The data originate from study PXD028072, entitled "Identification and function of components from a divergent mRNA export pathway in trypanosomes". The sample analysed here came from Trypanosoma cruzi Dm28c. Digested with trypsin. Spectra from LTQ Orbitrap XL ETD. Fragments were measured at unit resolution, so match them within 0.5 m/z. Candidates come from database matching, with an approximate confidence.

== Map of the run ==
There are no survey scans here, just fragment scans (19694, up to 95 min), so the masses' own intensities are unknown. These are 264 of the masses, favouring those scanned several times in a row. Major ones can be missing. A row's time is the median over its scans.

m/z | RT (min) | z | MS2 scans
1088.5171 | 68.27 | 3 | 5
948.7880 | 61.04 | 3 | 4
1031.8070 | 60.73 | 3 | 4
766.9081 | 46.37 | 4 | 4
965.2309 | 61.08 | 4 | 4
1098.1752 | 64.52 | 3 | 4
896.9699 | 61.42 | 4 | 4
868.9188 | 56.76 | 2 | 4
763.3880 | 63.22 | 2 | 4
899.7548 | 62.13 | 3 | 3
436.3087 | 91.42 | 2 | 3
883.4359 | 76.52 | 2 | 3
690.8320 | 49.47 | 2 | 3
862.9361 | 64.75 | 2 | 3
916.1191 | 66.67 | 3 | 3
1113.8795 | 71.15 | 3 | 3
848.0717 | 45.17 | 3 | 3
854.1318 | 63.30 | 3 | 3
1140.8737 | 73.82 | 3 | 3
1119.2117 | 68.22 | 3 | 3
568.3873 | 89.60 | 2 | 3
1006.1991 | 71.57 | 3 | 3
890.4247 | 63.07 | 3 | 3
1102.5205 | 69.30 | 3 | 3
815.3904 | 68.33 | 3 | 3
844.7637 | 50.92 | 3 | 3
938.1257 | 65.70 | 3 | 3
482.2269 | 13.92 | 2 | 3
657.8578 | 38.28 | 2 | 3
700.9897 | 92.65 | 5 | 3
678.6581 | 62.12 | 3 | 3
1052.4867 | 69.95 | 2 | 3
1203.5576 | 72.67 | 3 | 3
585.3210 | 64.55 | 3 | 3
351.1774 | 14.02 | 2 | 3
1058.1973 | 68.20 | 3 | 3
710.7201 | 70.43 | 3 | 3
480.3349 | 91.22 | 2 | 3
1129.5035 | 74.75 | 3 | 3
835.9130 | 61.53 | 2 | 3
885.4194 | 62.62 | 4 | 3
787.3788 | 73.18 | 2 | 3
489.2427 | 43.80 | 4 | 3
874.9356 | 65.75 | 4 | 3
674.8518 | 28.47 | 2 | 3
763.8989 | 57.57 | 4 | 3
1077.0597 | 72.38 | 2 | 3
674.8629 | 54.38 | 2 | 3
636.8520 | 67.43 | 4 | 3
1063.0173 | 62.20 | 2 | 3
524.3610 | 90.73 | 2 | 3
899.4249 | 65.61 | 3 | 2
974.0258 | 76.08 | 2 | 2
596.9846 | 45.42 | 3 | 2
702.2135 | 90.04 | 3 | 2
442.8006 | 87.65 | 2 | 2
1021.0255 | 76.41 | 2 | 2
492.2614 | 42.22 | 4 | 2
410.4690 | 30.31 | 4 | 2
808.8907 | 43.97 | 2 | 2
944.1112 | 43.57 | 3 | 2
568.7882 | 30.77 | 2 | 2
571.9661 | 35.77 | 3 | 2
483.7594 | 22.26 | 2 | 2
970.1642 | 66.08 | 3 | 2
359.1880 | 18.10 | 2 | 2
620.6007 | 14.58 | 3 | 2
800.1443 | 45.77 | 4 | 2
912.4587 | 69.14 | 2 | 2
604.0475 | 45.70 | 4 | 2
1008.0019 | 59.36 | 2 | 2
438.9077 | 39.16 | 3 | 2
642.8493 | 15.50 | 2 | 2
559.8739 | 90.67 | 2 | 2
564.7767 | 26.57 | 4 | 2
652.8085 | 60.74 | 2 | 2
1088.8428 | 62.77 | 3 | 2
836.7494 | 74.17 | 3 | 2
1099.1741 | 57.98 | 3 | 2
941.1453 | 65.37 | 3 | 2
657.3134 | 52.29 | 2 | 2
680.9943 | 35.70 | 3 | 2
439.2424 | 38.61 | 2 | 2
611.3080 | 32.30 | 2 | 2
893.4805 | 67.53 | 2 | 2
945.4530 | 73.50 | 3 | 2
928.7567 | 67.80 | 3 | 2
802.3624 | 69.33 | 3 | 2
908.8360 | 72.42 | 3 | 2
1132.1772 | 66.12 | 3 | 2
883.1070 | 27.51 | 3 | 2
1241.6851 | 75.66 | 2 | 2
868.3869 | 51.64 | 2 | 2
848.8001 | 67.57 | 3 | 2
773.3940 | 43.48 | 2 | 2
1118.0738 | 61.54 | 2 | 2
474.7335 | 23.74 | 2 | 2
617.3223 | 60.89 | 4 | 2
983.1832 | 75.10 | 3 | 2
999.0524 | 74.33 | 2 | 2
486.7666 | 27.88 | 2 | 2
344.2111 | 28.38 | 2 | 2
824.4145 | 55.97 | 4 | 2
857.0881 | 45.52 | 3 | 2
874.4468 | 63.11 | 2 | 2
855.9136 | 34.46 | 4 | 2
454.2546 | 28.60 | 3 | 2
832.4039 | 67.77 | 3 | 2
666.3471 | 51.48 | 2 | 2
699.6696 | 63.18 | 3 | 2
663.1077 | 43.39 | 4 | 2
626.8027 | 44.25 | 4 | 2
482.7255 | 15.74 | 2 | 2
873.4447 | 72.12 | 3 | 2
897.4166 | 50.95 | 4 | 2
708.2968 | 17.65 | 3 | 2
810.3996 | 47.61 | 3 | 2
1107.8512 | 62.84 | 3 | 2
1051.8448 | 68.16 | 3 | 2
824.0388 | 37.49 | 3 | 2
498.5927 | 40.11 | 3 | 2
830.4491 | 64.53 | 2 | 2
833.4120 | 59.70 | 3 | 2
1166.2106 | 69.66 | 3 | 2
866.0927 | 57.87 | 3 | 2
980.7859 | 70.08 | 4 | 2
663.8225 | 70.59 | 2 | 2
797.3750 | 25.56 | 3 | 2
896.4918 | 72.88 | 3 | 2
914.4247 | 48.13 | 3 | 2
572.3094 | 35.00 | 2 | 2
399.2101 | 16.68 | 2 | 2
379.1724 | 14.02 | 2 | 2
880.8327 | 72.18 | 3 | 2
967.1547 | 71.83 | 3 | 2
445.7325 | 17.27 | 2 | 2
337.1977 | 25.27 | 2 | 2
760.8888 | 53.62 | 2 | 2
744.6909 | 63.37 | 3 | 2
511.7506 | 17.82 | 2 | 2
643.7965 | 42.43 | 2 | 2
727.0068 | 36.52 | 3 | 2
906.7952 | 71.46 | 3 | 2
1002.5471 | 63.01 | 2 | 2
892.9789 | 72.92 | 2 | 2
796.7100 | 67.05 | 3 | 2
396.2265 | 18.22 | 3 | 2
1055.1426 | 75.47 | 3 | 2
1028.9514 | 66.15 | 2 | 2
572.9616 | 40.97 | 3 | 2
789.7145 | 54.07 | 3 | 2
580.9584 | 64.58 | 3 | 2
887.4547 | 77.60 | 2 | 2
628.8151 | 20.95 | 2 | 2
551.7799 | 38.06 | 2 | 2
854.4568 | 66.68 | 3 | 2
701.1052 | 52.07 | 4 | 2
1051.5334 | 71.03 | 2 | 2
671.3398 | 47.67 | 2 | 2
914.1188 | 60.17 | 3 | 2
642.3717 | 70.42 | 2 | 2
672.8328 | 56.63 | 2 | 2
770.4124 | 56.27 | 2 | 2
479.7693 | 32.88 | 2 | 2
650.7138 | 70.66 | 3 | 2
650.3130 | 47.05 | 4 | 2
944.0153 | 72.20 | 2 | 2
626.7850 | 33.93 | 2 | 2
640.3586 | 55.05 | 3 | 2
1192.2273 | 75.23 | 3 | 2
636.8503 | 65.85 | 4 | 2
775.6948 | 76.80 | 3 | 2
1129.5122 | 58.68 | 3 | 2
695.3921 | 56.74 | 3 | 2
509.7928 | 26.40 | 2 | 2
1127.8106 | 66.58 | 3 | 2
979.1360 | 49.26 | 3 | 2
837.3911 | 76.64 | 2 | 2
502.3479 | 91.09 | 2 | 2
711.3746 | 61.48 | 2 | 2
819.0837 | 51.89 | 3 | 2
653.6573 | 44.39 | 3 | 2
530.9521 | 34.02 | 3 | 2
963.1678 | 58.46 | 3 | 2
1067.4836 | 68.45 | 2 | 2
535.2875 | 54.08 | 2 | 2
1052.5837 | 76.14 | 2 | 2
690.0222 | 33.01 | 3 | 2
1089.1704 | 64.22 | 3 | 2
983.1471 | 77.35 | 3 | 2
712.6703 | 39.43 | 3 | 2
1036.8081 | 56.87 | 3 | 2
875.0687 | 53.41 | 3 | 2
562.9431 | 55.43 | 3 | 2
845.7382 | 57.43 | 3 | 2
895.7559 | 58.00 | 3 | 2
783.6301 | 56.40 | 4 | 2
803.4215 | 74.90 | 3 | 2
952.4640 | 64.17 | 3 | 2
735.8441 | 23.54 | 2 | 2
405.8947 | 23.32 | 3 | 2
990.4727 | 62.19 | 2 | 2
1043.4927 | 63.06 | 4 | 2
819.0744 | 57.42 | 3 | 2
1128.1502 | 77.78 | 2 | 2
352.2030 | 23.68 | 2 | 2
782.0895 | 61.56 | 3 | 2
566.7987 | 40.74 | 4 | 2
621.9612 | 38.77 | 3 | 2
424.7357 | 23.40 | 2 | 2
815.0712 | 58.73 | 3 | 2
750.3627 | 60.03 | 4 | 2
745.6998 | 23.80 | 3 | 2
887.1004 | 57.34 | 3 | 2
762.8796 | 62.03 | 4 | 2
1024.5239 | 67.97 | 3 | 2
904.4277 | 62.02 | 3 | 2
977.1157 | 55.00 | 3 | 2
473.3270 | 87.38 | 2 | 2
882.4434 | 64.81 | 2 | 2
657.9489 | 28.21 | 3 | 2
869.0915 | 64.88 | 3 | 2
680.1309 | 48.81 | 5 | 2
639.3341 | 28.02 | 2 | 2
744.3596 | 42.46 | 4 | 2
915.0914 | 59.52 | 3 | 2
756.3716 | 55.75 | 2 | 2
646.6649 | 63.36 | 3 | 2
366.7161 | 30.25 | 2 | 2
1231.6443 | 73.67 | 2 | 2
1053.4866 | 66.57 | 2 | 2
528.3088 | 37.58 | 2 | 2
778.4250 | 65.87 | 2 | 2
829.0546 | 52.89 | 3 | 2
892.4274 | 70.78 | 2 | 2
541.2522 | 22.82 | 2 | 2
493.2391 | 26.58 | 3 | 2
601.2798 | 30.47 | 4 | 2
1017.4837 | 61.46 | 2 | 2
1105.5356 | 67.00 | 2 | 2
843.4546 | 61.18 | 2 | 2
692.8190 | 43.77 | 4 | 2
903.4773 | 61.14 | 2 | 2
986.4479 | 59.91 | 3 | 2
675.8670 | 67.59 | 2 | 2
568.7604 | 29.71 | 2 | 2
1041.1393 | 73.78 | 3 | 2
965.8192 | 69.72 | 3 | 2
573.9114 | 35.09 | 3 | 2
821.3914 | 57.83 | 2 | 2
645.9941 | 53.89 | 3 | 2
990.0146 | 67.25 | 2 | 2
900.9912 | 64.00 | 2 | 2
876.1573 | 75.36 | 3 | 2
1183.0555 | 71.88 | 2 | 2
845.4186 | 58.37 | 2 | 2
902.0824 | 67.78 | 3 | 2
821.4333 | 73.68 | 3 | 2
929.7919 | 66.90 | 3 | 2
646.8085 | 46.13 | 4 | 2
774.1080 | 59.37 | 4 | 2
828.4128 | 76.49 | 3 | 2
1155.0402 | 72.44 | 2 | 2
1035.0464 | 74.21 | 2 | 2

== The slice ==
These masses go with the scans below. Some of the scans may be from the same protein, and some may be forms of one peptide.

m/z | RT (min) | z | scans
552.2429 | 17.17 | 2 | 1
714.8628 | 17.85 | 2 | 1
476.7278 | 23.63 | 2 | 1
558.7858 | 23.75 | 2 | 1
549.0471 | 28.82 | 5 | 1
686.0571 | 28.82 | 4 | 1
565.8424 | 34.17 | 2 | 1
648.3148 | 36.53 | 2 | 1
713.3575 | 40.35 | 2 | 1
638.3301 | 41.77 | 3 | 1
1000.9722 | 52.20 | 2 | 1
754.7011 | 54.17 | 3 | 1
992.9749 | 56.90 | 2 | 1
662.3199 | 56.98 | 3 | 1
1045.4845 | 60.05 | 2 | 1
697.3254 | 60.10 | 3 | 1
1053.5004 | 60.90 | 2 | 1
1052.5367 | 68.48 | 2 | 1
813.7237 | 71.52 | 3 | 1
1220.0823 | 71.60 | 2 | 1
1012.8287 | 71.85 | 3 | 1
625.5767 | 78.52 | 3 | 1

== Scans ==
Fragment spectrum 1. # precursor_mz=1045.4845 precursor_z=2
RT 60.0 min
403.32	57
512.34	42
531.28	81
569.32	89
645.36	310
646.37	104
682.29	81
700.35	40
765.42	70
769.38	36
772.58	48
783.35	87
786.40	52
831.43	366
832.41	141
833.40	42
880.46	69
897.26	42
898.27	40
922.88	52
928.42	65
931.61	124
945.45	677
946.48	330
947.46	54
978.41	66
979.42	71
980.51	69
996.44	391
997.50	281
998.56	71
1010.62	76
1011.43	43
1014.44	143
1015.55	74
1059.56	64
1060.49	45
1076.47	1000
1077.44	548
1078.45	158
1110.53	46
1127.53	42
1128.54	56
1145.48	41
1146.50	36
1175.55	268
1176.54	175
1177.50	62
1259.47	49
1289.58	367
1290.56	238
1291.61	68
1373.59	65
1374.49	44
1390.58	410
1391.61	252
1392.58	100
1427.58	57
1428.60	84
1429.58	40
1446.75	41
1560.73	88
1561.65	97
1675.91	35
Fragment assignments:
403.32,y3
531.28,y4
645.36,y5
831.43,y6
945.45,y7
1076.47,y8
1175.55,y9
1289.58,y10
1390.58,y11
1560.73,y13
1675.91,y14
931.61,y16++
700.35,b7
1014.44,b10
1145.48,b11
1259.47,b12
928.42,y7-NH3
1373.59,y11-NH3
569.32,b6-H2O
682.29,b7-H2O
783.35,b8-H2O
996.44,b10-H2O
1127.53,b11-H2O
1128.54,b11-NH3
1427.58,b13-H2O
1428.60,b13-NH3
646.37,y5 M+1
832.41,y6 M+1
946.48,y7 M+1
997.50,b10-H2O M+1
1015.55,b10 M+1
1077.44,y8 M+1
1146.50,b11 M+1
1176.54,y9 M+1
1290.56,y10 M+1
1374.49,y11-NH3 M+1
1391.61,y11 M+1
1429.58,b13-NH3 M+1
1561.65,y13 M+1
Interpretation: EVGEDGLTNVMNWNQEVR, almost certain
Source protein: C2 domain-containing protein (TCDM_06709, V5BG00)

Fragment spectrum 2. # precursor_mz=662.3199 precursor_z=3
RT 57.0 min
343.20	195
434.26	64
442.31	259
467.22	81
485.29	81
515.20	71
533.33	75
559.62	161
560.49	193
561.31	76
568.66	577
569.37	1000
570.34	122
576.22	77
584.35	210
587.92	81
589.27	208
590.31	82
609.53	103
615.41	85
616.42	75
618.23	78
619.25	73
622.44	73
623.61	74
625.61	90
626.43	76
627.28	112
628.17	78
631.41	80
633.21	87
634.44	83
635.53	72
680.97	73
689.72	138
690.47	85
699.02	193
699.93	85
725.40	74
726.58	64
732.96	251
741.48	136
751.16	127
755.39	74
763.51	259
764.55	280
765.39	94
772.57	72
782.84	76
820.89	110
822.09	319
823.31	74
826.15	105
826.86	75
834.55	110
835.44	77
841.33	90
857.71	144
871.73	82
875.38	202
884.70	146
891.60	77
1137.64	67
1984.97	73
Fragment assignments:
343.20,y3
442.31,y4
589.27,y5
690.47,y6
834.55,y8
751.16,y14++
485.29,b5
891.60,b9
576.22,b11++
699.02,b14++
772.57,b15++
822.09,b16++
857.71,b17++
884.70,y17-H2O++
467.22,b5-H2O
615.41,b6-NH3
689.72,b14-H2O++
763.51,b15-H2O++
590.31,y5 M+1
Interpretation: AQVSVFSGDMEGSTFVAPR, highly likely
Source protein: C2 domain-containing protein (TCDM_06709, V5BG00)

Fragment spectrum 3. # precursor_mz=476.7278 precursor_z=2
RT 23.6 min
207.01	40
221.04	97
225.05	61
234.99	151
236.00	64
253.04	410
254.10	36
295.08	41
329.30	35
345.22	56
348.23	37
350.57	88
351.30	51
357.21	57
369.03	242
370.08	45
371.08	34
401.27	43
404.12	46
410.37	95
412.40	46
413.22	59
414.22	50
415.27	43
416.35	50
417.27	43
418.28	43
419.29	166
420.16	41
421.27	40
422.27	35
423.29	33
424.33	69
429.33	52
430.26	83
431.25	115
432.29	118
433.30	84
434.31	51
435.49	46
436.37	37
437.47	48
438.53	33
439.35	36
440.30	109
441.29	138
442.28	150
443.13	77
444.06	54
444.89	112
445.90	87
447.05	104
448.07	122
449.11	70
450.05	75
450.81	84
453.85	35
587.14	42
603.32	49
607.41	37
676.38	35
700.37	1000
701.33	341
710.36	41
Fragment assignments:
345.22,y3
603.32,y5
700.37,y6
419.29,y7++
253.04,b2
234.99,b2-H2O
225.05,a2
701.33,y6 M+1
Interpretation: DHPEEGLR, highly likely
Source protein: C2 domain-containing protein (TCDM_06709, V5BG00)

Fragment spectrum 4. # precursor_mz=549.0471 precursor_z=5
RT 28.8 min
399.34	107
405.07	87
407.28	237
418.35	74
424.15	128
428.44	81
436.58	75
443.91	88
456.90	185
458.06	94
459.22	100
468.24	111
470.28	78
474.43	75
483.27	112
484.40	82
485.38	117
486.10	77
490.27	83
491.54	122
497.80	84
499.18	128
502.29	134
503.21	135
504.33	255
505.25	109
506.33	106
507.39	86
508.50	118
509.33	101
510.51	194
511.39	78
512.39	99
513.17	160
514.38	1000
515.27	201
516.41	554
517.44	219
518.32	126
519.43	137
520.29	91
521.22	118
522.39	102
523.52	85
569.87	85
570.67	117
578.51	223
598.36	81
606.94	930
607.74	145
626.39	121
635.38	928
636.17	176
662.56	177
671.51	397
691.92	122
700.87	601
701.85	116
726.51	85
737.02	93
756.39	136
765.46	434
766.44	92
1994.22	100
Fragment assignments:
407.28,y8++
456.90,y9++
514.38,y10++
578.51,y11++
606.94,y12++
405.07,y12+++
737.02,y14++
512.39,b5
570.67,b10++
635.38,b11++
700.87,b12++
765.46,b13++
662.56,y13-H2O++
486.10,y14-NH3+++
691.92,b12-H2O++
756.39,b13-H2O++
626.39,b6 or b11-H2O++
671.51,y6 or y13++
Interpretation: SGHDDNEKQEEMEGQDVAASSKPPR, almost certain
Source protein: C2 domain-containing protein (TCDM_06709, V5BG00)

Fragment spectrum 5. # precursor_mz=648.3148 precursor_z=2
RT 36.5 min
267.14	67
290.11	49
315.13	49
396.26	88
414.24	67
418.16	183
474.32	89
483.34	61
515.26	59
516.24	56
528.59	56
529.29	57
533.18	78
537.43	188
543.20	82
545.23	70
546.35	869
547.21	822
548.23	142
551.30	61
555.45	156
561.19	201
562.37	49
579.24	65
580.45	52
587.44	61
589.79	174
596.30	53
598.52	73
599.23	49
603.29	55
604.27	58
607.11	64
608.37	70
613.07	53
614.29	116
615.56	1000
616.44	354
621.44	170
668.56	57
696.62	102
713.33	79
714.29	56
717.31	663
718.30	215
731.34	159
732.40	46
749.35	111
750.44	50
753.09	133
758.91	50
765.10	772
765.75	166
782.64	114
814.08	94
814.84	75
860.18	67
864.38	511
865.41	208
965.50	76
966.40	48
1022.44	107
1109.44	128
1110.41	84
Fragment assignments:
290.11,y2
418.16,y3
717.31,y6
864.38,y7
965.50,y8
483.34,y8++
1022.44,y9
1109.44,y10
555.45,y10++
579.24,b6
749.35,b8
529.29,y4-H2O
474.32,y8-H2O++
546.35,y10-H2O++
589.79,y11-H2O++
414.24,b5-H2O
561.19,b6-H2O
731.34,b8-H2O
551.30,a6
562.37,b6-H2O M+1
718.30,y6 M+1
732.40,b8-H2O M+1
750.44,b8 M+1
865.41,y7 M+1
966.40,y8 M+1
1110.41,y10 M+1
Interpretation: VSSGTFAVEQDR, almost certain
Source protein: C2 domain-containing protein (TCDM_06709, V5BG00)

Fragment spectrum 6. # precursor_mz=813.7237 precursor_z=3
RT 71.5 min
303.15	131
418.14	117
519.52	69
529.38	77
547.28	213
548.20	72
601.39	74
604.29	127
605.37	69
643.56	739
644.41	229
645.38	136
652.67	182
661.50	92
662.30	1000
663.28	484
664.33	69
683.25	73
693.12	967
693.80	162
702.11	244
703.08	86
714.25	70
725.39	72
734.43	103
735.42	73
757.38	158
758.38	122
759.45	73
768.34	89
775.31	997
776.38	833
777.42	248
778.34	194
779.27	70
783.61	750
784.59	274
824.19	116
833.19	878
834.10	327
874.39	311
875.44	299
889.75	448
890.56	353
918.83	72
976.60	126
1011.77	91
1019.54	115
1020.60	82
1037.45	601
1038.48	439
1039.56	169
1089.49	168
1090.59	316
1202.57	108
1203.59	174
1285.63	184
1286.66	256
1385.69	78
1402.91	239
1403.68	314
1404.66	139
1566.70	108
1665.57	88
Fragment assignments:
303.15,y2
418.14,y3
547.28,y4
662.30,y5
775.31,y6
874.39,y7
1037.45,y8
519.52,y8++
1566.70,y13
918.83,y16++
604.29,b5
661.50,b6
1089.49,b10
1202.57,b11
652.67,b12++
1402.91,b13
702.11,b13++
783.61,b14++
833.19,b15++
889.75,b16++
1011.77,b18++
529.38,y4-H2O
757.38,y6-H2O
1019.54,y8-H2O
1285.63,b12-H2O
643.56,b12-H2O++
693.12,b13-H2O++
824.19,b15-H2O++ or y14-NH3++
548.20,y4 M+1
663.28,y5 M+1
1020.60,y8-H2O M+1
1038.48,y8 M+1
Interpretation: FIDLDGDPSEITVYVIDEDQR, almost certain
Source protein: C2 domain-containing protein (TCDM_06709, V5BG00)

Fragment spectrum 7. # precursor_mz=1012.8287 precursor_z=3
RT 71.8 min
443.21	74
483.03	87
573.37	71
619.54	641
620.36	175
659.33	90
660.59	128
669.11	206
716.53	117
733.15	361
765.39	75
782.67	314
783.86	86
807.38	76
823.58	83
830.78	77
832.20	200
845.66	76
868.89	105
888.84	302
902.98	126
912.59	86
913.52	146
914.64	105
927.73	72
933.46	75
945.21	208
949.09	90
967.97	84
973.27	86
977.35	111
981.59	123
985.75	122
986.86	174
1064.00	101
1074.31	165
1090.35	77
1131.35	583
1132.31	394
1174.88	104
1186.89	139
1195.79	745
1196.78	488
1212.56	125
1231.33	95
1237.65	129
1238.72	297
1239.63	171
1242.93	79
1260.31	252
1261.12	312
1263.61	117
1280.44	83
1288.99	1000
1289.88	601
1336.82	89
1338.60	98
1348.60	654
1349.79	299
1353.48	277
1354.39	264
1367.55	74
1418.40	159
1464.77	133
Fragment assignments:
765.39,y6
912.59,y7
1237.65,y10
619.54,y10++
1336.82,y11
669.11,y11++
1464.77,y13
733.15,y13++
782.67,y14++
832.20,y15++
888.84,y16++
945.21,y17++
1074.31,y19++
716.53,y19+++
1131.35,y20++
1195.79,y21++
1260.31,y22++
1288.99,y23++
1353.48,y24++
949.09,b18++
1367.55,b25++
443.21,b4-H2O
Interpretation: SDEEGEENEELLVVGAVPLDFGELYRK, almost certain
Source protein: C2 domain-containing protein (TCDM_06709, V5BG00)

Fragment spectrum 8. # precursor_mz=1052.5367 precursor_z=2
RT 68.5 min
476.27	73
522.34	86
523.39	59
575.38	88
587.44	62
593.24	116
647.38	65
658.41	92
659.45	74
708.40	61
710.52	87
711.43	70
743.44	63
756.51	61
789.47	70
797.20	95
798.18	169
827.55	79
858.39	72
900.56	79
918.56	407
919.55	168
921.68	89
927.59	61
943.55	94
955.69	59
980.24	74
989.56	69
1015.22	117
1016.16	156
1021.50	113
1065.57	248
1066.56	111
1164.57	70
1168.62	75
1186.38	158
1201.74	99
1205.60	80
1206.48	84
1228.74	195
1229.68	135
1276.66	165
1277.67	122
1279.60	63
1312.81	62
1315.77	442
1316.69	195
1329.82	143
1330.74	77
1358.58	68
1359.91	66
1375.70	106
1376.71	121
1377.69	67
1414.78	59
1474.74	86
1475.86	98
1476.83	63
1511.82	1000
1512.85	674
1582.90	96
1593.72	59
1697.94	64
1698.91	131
Fragment assignments:
587.44,y5
658.41,y6
918.56,y8
1065.57,y9
1228.74,y10
1315.77,y11
1414.78,y12
1511.82,y13
756.51,y13++
1582.90,y14
927.59,y17++
522.34,b5
593.24,b6
789.47,b8
900.56,y8-H2O
575.38,b6-H2O
858.39,b9-H2O
1021.50,b10-H2O
1168.62,b11-H2O
919.55,y8 M+1
1066.56,y9 M+1
1229.68,y10 M+1
1316.69,y11 M+1
1512.85,y13 M+1
Interpretation: YSGVDAPVSYFPYAVVEIK, almost certain
Source protein: Vacuolar transporter chaperone complex subunit 4 (Tc00.1047053511127.100, Q4E409)

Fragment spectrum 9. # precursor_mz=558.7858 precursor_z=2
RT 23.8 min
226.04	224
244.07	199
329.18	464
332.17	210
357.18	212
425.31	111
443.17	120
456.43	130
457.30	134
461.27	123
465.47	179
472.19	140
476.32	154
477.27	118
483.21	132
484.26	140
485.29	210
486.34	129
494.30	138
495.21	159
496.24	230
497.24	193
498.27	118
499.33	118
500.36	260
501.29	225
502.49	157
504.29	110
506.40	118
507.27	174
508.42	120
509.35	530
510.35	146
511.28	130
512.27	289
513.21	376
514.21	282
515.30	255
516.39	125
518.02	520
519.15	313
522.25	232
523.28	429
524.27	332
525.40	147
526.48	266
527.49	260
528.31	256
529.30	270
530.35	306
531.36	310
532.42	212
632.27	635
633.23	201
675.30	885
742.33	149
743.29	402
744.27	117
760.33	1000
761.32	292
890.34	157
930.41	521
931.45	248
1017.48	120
Fragment assignments:
332.17,y3
461.27,y4
518.02,y5
632.27,y6
760.33,y7
930.41,y9
1017.48,y10
509.35,y10++
244.07,b3
357.18,b4
485.29,b5
443.17,y4-H2O
742.33,y7-H2O
226.04,b3-H2O
329.18,a4
633.23,y6 M+1
761.32,y7 M+1
931.45,y9 M+1
Interpretation: VSGIQNGEANK, almost certain
Source protein: C2 domain-containing protein (TCDM_06709, V5BG00)

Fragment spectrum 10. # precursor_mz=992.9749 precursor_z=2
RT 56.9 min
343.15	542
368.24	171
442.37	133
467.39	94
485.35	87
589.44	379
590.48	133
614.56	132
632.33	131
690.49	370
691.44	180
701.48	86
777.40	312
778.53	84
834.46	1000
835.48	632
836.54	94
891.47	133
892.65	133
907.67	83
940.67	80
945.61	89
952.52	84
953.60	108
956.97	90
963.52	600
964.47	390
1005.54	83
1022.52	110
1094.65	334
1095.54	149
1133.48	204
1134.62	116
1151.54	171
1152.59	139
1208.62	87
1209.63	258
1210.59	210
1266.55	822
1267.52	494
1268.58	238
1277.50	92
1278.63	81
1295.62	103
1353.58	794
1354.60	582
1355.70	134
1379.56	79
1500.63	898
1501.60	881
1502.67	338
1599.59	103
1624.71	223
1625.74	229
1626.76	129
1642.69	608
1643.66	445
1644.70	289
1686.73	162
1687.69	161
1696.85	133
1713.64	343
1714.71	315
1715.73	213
The same neutral mass as scan 2, at another charge and at about the same time. Shared peaks include scan 2's b5, b9, y3, y4, y5, y6 and y8.
Fragment assignments:
343.15,y3
442.37,y4
589.44,y5
690.49,y6
777.40,y7
834.46,y8
963.52,y9
1094.65,y10
1209.63,y11
1266.55,y12
1353.58,y13
1500.63,y14
1599.59,y15
1686.73,y16
485.35,b5
632.33,b6
891.47,b9
1022.52,b10
1151.54,b11
1208.62,b12
1295.62,b13
1642.69,b16
1713.64,b17
368.24,b4-H2O
701.48,b7-H2O
1133.48,b11-H2O
1277.50,b13-H2O
1379.56,b14-NH3
1624.71,b16-H2O
590.48,y5 M+1
691.44,y6 M+1
778.53,y7 M+1
835.48,y8 M+1
964.47,y9 M+1
1095.54,y10 M+1
1134.62,b11-H2O M+1
1152.59,b11 M+1
1210.59,y11 M+1
1267.52,y12 M+1
1278.63,b13-H2O M+1
1354.60,y13 M+1
1501.60,y14 M+1
1643.66,b16 M+1
1687.69,y16 M+1
1714.71,b17 M+1
Interpretation: AQVSVFSGDMEGSTFVAPR, almost certain
Source protein: C2 domain-containing protein (TCDM_06709, V5BG00)

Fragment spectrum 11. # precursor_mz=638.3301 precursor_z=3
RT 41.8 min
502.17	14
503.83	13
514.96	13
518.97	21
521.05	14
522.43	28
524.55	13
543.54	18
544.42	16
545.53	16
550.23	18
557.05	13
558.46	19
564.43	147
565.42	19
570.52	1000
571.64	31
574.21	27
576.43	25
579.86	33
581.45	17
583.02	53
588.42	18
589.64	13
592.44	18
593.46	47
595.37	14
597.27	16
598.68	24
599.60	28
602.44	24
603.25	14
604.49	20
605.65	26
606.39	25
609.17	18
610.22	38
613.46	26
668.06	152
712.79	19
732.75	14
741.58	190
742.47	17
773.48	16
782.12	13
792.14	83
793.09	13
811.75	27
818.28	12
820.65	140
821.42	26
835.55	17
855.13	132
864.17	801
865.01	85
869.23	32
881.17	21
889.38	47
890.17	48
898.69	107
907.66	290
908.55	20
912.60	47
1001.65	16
Fragment assignments:
583.02,y10++
741.58,y13++
792.14,y14++
820.65,y15++
864.17,y16++
855.13,y16-H2O++
570.52,y16-H2O+++
898.69,y17-H2O++
668.06,y12++ or b13++
907.66,y17++ or y8
Interpretation: VSSGTFAVEQDRGYAVVK, highly likely
Source protein: C2 domain-containing protein (TCDM_06709, V5BG00)

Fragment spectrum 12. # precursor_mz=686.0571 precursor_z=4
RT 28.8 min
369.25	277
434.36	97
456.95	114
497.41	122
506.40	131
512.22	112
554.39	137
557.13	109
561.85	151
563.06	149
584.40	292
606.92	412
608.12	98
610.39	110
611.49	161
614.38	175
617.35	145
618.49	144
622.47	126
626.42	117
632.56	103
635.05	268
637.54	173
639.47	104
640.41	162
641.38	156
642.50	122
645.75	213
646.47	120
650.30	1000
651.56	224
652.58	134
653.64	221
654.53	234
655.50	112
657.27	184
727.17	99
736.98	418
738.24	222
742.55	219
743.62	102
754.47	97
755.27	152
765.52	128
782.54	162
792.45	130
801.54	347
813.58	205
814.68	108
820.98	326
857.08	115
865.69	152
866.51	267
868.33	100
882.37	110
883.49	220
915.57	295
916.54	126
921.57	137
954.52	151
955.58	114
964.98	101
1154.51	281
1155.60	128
Same neutral mass as scan 4, in a different charge state and at about the same time. Recurring here: scan 4's b5, b13++, y12++ and y14++.
Fragment assignments:
497.41,y4
584.40,y5
742.55,y7
813.58,y8
606.92,y12++
736.98,y14++
801.54,y15++
820.98,y22+++
512.22,b5
626.42,b6
755.27,b7
883.49,b8
506.40,b9++
765.52,b13++
915.57,b16++
964.98,b17++
369.25,y3 or a4
743.62,y7 M+1
814.68,y8 M+1
Interpretation: SGHDDNEKQEEMEGQDVAASSKPPR, almost certain
Source protein: C2 domain-containing protein (TCDM_06709, V5BG00)

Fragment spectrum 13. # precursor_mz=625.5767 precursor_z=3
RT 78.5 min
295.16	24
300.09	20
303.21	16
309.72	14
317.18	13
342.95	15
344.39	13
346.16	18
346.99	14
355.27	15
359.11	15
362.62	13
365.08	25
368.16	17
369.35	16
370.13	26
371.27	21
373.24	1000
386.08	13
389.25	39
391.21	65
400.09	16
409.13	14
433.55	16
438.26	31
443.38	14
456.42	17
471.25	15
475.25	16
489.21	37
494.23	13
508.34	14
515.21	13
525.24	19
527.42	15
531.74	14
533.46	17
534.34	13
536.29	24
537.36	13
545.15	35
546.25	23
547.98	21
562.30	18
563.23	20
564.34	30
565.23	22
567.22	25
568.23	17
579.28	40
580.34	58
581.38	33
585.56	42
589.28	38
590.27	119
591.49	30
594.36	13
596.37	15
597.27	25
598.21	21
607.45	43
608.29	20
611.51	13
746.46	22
Fragment assignments: none made
Interpretation: unidentified

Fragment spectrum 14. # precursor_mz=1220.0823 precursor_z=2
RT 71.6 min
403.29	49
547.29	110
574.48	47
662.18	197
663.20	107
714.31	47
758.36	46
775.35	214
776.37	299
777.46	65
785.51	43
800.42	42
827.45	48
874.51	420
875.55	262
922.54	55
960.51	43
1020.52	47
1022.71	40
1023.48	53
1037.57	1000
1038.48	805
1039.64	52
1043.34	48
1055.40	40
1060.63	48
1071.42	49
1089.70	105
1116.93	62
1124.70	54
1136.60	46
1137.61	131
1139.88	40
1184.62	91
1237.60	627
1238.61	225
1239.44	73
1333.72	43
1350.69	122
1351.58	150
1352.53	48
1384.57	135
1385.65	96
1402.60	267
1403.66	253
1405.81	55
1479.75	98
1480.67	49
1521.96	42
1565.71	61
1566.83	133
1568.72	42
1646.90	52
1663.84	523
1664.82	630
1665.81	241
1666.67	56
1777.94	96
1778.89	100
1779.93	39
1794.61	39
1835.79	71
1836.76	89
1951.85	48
The same neutral mass as scan 6, in a different charge state and at about the same time. Recurring here: that scan's b13, y4, y5, y6, y7, y8 and y13.
Fragment assignments:
547.29,y4
662.18,y5
775.35,y6
874.51,y7
1037.57,y8
1136.60,y9
1237.60,y10
1350.69,y11
1479.75,y12
1566.83,y13
1663.84,y14
1778.89,y15
1835.79,y16
776.37,b7
960.51,b9
1402.60,b13
1565.71,b14
1664.82,b15
1777.94,b16
1020.52,y8-NH3
1333.72,y11-NH3
1023.48,y18-H2O++
1137.61,y20-H2O++
1071.42,b10-H2O
1184.62,b11-H2O
1384.57,b13-H2O
663.20,y5 M+1
777.46,b7 M+1
875.55,y7 M+1
1038.48,y8 M+1
1238.61,y10 M+1
1385.65,b13-H2O M+1
1403.66,b13 M+1
1480.67,y12 M+1
1665.81,b15 M+1
1779.93,y15 M+1
1836.76,y16 M+1
Interpretation: FIDLDGDPSEITVYVIDEDQR, almost certain
Source protein: C2 domain-containing protein (TCDM_06709, V5BG00)

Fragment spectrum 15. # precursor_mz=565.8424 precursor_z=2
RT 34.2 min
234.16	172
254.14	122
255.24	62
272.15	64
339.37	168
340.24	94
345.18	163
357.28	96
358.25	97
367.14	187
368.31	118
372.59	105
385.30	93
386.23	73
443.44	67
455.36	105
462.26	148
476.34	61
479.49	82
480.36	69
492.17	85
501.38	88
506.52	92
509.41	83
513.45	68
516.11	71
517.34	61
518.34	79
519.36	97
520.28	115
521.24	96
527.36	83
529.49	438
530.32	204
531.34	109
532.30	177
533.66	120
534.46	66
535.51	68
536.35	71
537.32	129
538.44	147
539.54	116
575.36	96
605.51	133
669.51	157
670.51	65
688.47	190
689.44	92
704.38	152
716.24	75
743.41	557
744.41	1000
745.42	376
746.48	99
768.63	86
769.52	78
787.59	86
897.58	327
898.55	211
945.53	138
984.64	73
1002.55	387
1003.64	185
Fragment assignments:
234.16,y2
462.26,y4
575.36,y5
688.47,y6
787.59,y7
945.53,y9
1002.55,y10
443.44,b5
669.51,b7
768.63,b8
897.58,b9
345.18,y3-H2O
538.44,b6-H2O
689.44,y6 M+1
898.55,b9 M+1
1003.64,y10 M+1
Interpretation: KGSAVLLVESK, almost certain
Source protein: C2 domain-containing protein (TCDM_06709, V5BG00)

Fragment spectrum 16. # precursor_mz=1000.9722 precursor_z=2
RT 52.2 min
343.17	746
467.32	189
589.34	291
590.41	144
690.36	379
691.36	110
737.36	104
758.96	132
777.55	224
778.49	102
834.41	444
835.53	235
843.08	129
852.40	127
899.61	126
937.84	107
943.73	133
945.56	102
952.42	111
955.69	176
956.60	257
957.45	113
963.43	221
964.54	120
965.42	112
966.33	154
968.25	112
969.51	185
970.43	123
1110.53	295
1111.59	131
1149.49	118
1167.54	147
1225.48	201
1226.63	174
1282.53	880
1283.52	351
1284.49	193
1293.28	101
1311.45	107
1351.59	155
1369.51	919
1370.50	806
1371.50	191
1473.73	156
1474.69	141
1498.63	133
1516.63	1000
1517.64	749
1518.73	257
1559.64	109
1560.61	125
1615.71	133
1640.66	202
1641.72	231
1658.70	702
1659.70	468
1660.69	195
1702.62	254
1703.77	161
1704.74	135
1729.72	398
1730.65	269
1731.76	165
Relative to scan 2, this peptide measures about 15.99 Da heavier. The peaks in common include scan 2's y3, y5, y6 and y8. Moved by the same mass, divided by the ion's charge: that scan's y14++ to 758.96.
Fragment assignments:
343.17,y3
589.34,y5
690.36,y6
834.41,y8
963.43,y9
1110.53,y10
1225.48,y11
1282.53,y12
1369.51,y13
1516.63,y14
758.96,y14++
1615.71,y15
1702.62,y16
1167.54,b11
1311.45,b13
1559.64,b15
1658.70,b16
1729.72,b17
1351.59,y13-H2O
1498.63,y14-H2O
956.60,y18-H2O++
467.32,b5-H2O
1149.49,b11-H2O
1640.66,b16-H2O
1641.72,b16-NH3
590.41,y5 M+1
835.53,y8 M+1
964.54,y9 M+1
1111.59,y10 M+1
1226.63,y11 M+1
1283.52,y12 M+1
1370.50,y13 M+1
1517.64,y14 M+1
1560.61,b15 M+1
1659.70,b16 M+1
1703.77,y16 M+1
1730.65,b17 M+1
Interpretation: AQVSVFSGDM[+15.9949]EGSTFVAPR, almost certain
Source protein: C2 domain-containing protein (TCDM_06709, V5BG00)

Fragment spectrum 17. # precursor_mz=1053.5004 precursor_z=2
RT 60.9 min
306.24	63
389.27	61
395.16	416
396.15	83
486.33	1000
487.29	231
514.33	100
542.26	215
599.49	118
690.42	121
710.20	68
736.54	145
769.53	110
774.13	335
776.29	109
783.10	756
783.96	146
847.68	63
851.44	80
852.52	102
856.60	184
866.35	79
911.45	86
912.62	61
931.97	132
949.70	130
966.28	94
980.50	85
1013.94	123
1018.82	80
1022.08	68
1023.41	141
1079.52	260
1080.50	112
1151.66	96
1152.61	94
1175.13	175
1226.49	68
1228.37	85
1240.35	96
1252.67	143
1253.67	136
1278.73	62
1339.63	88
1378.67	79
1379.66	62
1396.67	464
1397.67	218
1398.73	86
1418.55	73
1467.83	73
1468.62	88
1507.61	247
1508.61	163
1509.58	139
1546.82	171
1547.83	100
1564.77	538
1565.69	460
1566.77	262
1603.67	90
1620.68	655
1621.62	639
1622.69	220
Fragment assignments:
389.27,y3
486.33,y4
599.49,y5
736.54,y6
851.44,y7
980.50,y8
1151.66,y10
1252.67,y11
1339.63,y12
1396.67,y13
1467.83,y14
1564.77,y15
783.10,y15++
856.60,y16++
949.70,y17++
395.16,b3
542.26,b4
710.20,b6
1507.61,b14
1620.68,b15
1378.67,y13-H2O
1546.82,y15-H2O
774.13,y15-H2O++
1603.67,b15-NH3
514.33,a4
396.15,b3 M+1
487.29,y4 M+1
1253.67,y11 M+1
1397.67,y13 M+1
1508.61,b14 M+1
1547.83,y15-H2O M+1
1565.69,y15 M+1
1621.62,b15 M+1
Interpretation: [-17.0265]-QPWFPAGSTGNEDHIPLEK, almost certain
Source protein: C2 domain-containing protein (TCDM_06709, V5BG00)

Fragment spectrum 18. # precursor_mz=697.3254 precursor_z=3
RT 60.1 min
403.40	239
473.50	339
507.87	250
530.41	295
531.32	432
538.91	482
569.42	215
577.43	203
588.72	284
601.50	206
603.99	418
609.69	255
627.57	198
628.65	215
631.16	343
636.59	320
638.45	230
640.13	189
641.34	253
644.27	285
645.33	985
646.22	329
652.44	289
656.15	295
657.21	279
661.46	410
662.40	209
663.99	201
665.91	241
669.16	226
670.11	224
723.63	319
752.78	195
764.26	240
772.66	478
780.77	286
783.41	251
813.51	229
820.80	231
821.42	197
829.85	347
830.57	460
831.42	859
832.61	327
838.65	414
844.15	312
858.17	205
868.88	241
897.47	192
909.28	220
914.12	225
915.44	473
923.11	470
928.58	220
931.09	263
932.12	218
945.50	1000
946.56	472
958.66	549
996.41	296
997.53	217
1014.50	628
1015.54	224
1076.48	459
The same neutral mass as scan 1, at another charge and at about the same time. Shared peaks include scan 1's b10, y3, y4, y5, y6, y7 and y8.
Fragment assignments:
403.40,y3
531.32,y4
645.33,y5
831.42,y6
945.50,y7
473.50,y7++
1076.48,y8
538.91,y8++
838.65,y14++
915.44,b9
1014.50,b10
507.87,b10++
723.63,b13++
958.66,b17++
783.41,b8-H2O
897.47,b9-H2O
780.77,y13++ or b14++
646.22,y5 M+1
832.61,y6 M+1
946.56,y7 M+1
1015.54,b10 M+1
Interpretation: EVGEDGLTNVMNWNQEVR, almost certain
Source protein: C2 domain-containing protein (TCDM_06709, V5BG00)

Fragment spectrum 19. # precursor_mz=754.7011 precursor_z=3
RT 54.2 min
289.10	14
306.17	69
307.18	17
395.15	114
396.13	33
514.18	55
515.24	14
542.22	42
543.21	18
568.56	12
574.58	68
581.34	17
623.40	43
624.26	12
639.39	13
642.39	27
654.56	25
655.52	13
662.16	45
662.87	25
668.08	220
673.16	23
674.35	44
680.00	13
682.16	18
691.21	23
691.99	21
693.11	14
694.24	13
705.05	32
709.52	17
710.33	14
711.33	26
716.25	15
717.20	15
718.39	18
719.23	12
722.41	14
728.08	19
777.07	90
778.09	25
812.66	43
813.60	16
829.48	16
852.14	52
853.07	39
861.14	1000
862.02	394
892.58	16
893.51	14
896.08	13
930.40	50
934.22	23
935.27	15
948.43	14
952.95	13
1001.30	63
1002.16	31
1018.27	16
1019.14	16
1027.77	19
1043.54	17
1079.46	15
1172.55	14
Compared with scan 17, this peptide measures about 156.10 Da heavier. Recurring here: that scan's b3 and b4. Shifted by that mass, divided by the ion's charge: scan 17's y4 to 642.39 (y5 here), y15++ to 861.14 (y16++ here).
Fragment assignments:
642.39,y5
654.56,y11++
705.05,y12++
777.07,y14++
812.66,y15++
861.14,y16++
574.58,y16+++
395.15,b3
542.22,b4
514.18,a4
396.13,b3 M+1
543.21,b4 M+1
Interpretation: [-17.0265]-QPWFPAGSTGNEDHIPLEKR, almost certain
Source protein: C2 domain-containing protein (TCDM_06709, V5BG00)

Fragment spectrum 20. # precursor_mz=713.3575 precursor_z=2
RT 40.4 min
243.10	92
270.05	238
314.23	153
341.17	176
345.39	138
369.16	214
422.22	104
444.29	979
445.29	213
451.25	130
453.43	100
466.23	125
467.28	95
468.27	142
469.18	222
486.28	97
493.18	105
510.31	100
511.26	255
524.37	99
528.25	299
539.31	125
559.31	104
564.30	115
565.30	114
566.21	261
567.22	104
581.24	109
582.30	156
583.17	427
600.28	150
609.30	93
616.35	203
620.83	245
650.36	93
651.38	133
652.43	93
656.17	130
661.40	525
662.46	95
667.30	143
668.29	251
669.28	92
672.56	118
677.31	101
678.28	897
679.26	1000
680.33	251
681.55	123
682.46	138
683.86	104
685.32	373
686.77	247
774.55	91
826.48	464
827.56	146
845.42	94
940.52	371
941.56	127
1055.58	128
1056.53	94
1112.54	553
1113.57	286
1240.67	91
Fragment assignments:
444.29,y4
559.31,y5
616.35,y6
826.48,y8
940.52,y9
1055.58,y10
528.25,y10++
1112.54,y11
1240.67,y13
620.83,y13++
243.10,b3
314.23,b4
486.28,b6
600.28,b7
468.27,b6-H2O
469.18,b6-NH3
582.30,b7-H2O
583.17,b7-NH3
445.29,y4 M+1
827.56,y8 M+1
941.56,y9 M+1
1056.53,y10 M+1
1113.57,y11 M+1
Interpretation: NAGAGDNIPGDVVAR, highly likely; alternatively NAGAGDNPIGDVVAR, less likely
Two adjacent residues could be the other way round.
Source protein: C2 domain-containing protein (TCDM_06709, V5BG00)

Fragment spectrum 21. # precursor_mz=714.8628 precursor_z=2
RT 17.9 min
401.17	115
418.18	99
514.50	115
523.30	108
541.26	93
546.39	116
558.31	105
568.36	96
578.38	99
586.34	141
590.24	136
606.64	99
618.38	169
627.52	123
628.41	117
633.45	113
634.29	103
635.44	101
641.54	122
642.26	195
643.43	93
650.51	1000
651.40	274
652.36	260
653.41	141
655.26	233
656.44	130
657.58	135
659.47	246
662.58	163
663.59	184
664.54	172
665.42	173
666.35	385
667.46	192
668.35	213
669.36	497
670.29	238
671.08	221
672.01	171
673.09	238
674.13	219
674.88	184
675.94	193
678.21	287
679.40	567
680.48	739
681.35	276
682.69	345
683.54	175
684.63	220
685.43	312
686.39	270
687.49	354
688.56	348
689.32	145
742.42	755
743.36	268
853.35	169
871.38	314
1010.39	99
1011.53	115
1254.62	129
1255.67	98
Fragment assignments:
418.18,y3
546.39,y4
742.42,y6
871.38,y7
514.50,y8++
578.38,y9++
650.51,y11++
558.31,b5
687.49,b6
1011.53,b9
1254.62,b11
401.17,y3-NH3
541.26,b5-NH3
669.36,b6-H2O
670.29,b6-H2O M+1
743.36,y6 M+1
1255.67,b11 M+1
Interpretation: ESGKREPVQNER, almost certain
Source protein: C2 domain-containing protein (TCDM_06709, V5BG00)

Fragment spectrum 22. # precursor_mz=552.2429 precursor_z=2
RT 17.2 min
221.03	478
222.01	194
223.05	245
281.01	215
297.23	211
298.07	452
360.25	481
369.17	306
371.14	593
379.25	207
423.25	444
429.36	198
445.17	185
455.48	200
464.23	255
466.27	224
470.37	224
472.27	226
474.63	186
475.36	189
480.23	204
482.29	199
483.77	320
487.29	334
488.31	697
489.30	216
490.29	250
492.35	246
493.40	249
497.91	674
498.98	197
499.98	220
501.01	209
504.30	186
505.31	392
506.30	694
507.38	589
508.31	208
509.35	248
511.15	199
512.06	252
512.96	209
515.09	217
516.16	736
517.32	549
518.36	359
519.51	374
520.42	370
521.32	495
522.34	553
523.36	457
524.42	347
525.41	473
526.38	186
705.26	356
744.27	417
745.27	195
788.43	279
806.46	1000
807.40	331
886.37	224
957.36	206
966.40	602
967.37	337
Fragment assignments:
360.25,y4
475.36,y5
705.26,y7
806.46,y8
966.40,y9
483.77,y9++
298.07,b2
744.27,b6
886.37,b8
957.36,b9
371.14,a3
472.27,a4
745.27,b6 M+1
807.40,y8 M+1
967.37,y9 M+1
Interpretation: HC[+57.0215]TTEDAAAK, almost certain
Source protein: C2 domain-containing protein (TCDM_06709, V5BG00)

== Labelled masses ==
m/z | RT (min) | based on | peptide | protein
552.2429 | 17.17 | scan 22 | HC[+57.0215]TTEDAAAK | C2 domain-containing protein (V5BG00)
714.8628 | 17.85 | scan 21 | ESGKREPVQNER | C2 domain-containing protein (V5BG00)
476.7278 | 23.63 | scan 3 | DHPEEGLR | C2 domain-containing protein (V5BG00)
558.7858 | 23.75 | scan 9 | VSGIQNGEANK | C2 domain-containing protein (V5BG00)
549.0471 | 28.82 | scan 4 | SGHDDNEKQEEMEGQDVAASSKPPR | C2 domain-containing protein (V5BG00)
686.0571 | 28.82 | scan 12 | SGHDDNEKQEEMEGQDVAASSKPPR | C2 domain-containing protein (V5BG00)
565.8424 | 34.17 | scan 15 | KGSAVLLVESK | C2 domain-containing protein (V5BG00)
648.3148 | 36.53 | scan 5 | VSSGTFAVEQDR | C2 domain-containing protein (V5BG00)
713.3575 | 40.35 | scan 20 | NAGAGDNIPGDVVAR | C2 domain-containing protein (V5BG00)
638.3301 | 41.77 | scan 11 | VSSGTFAVEQDRGYAVVK | C2 domain-containing protein (V5BG00)
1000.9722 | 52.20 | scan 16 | AQVSVFSGDM[+15.9949]EGSTFVAPR | C2 domain-containing protein (V5BG00)
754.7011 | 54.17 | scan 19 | [-17.0265]-QPWFPAGSTGNEDHIPLEKR | C2 domain-containing protein (V5BG00)
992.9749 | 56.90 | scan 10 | AQVSVFSGDMEGSTFVAPR | C2 domain-containing protein (V5BG00)
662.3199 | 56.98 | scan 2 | AQVSVFSGDMEGSTFVAPR | C2 domain-containing protein (V5BG00)
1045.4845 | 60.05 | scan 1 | EVGEDGLTNVMNWNQEVR | C2 domain-containing protein (V5BG00)
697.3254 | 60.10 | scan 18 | EVGEDGLTNVMNWNQEVR | C2 domain-containing protein (V5BG00)
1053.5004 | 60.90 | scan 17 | [-17.0265]-QPWFPAGSTGNEDHIPLEK | C2 domain-containing protein (V5BG00)
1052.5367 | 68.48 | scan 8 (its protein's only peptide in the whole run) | YSGVDAPVSYFPYAVVEIK | Tc00.1047053511127.100 (rests on one peptide)
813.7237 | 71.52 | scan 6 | FIDLDGDPSEITVYVIDEDQR | C2 domain-containing protein (V5BG00)
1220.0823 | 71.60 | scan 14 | FIDLDGDPSEITVYVIDEDQR | C2 domain-containing protein (V5BG00)
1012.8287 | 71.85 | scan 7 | SDEEGEENEELLVVGAVPLDFGELYRK | C2 domain-containing protein (V5BG00)
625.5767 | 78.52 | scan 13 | not assigned | -

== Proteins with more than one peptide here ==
- Scans 1, 2, 3, 4, 5, 6, 7, 9, 10, 11, 12, 14, 15, 16, 17, 18, 19, 20, 21 and 22: 15 peptides of C2 domain-containing protein (TCDM_06709, V5BG00). These scans cover residues 365-401, 476-551, 572-592, 721-755, 780-804 and 880-899 of its 935 residues.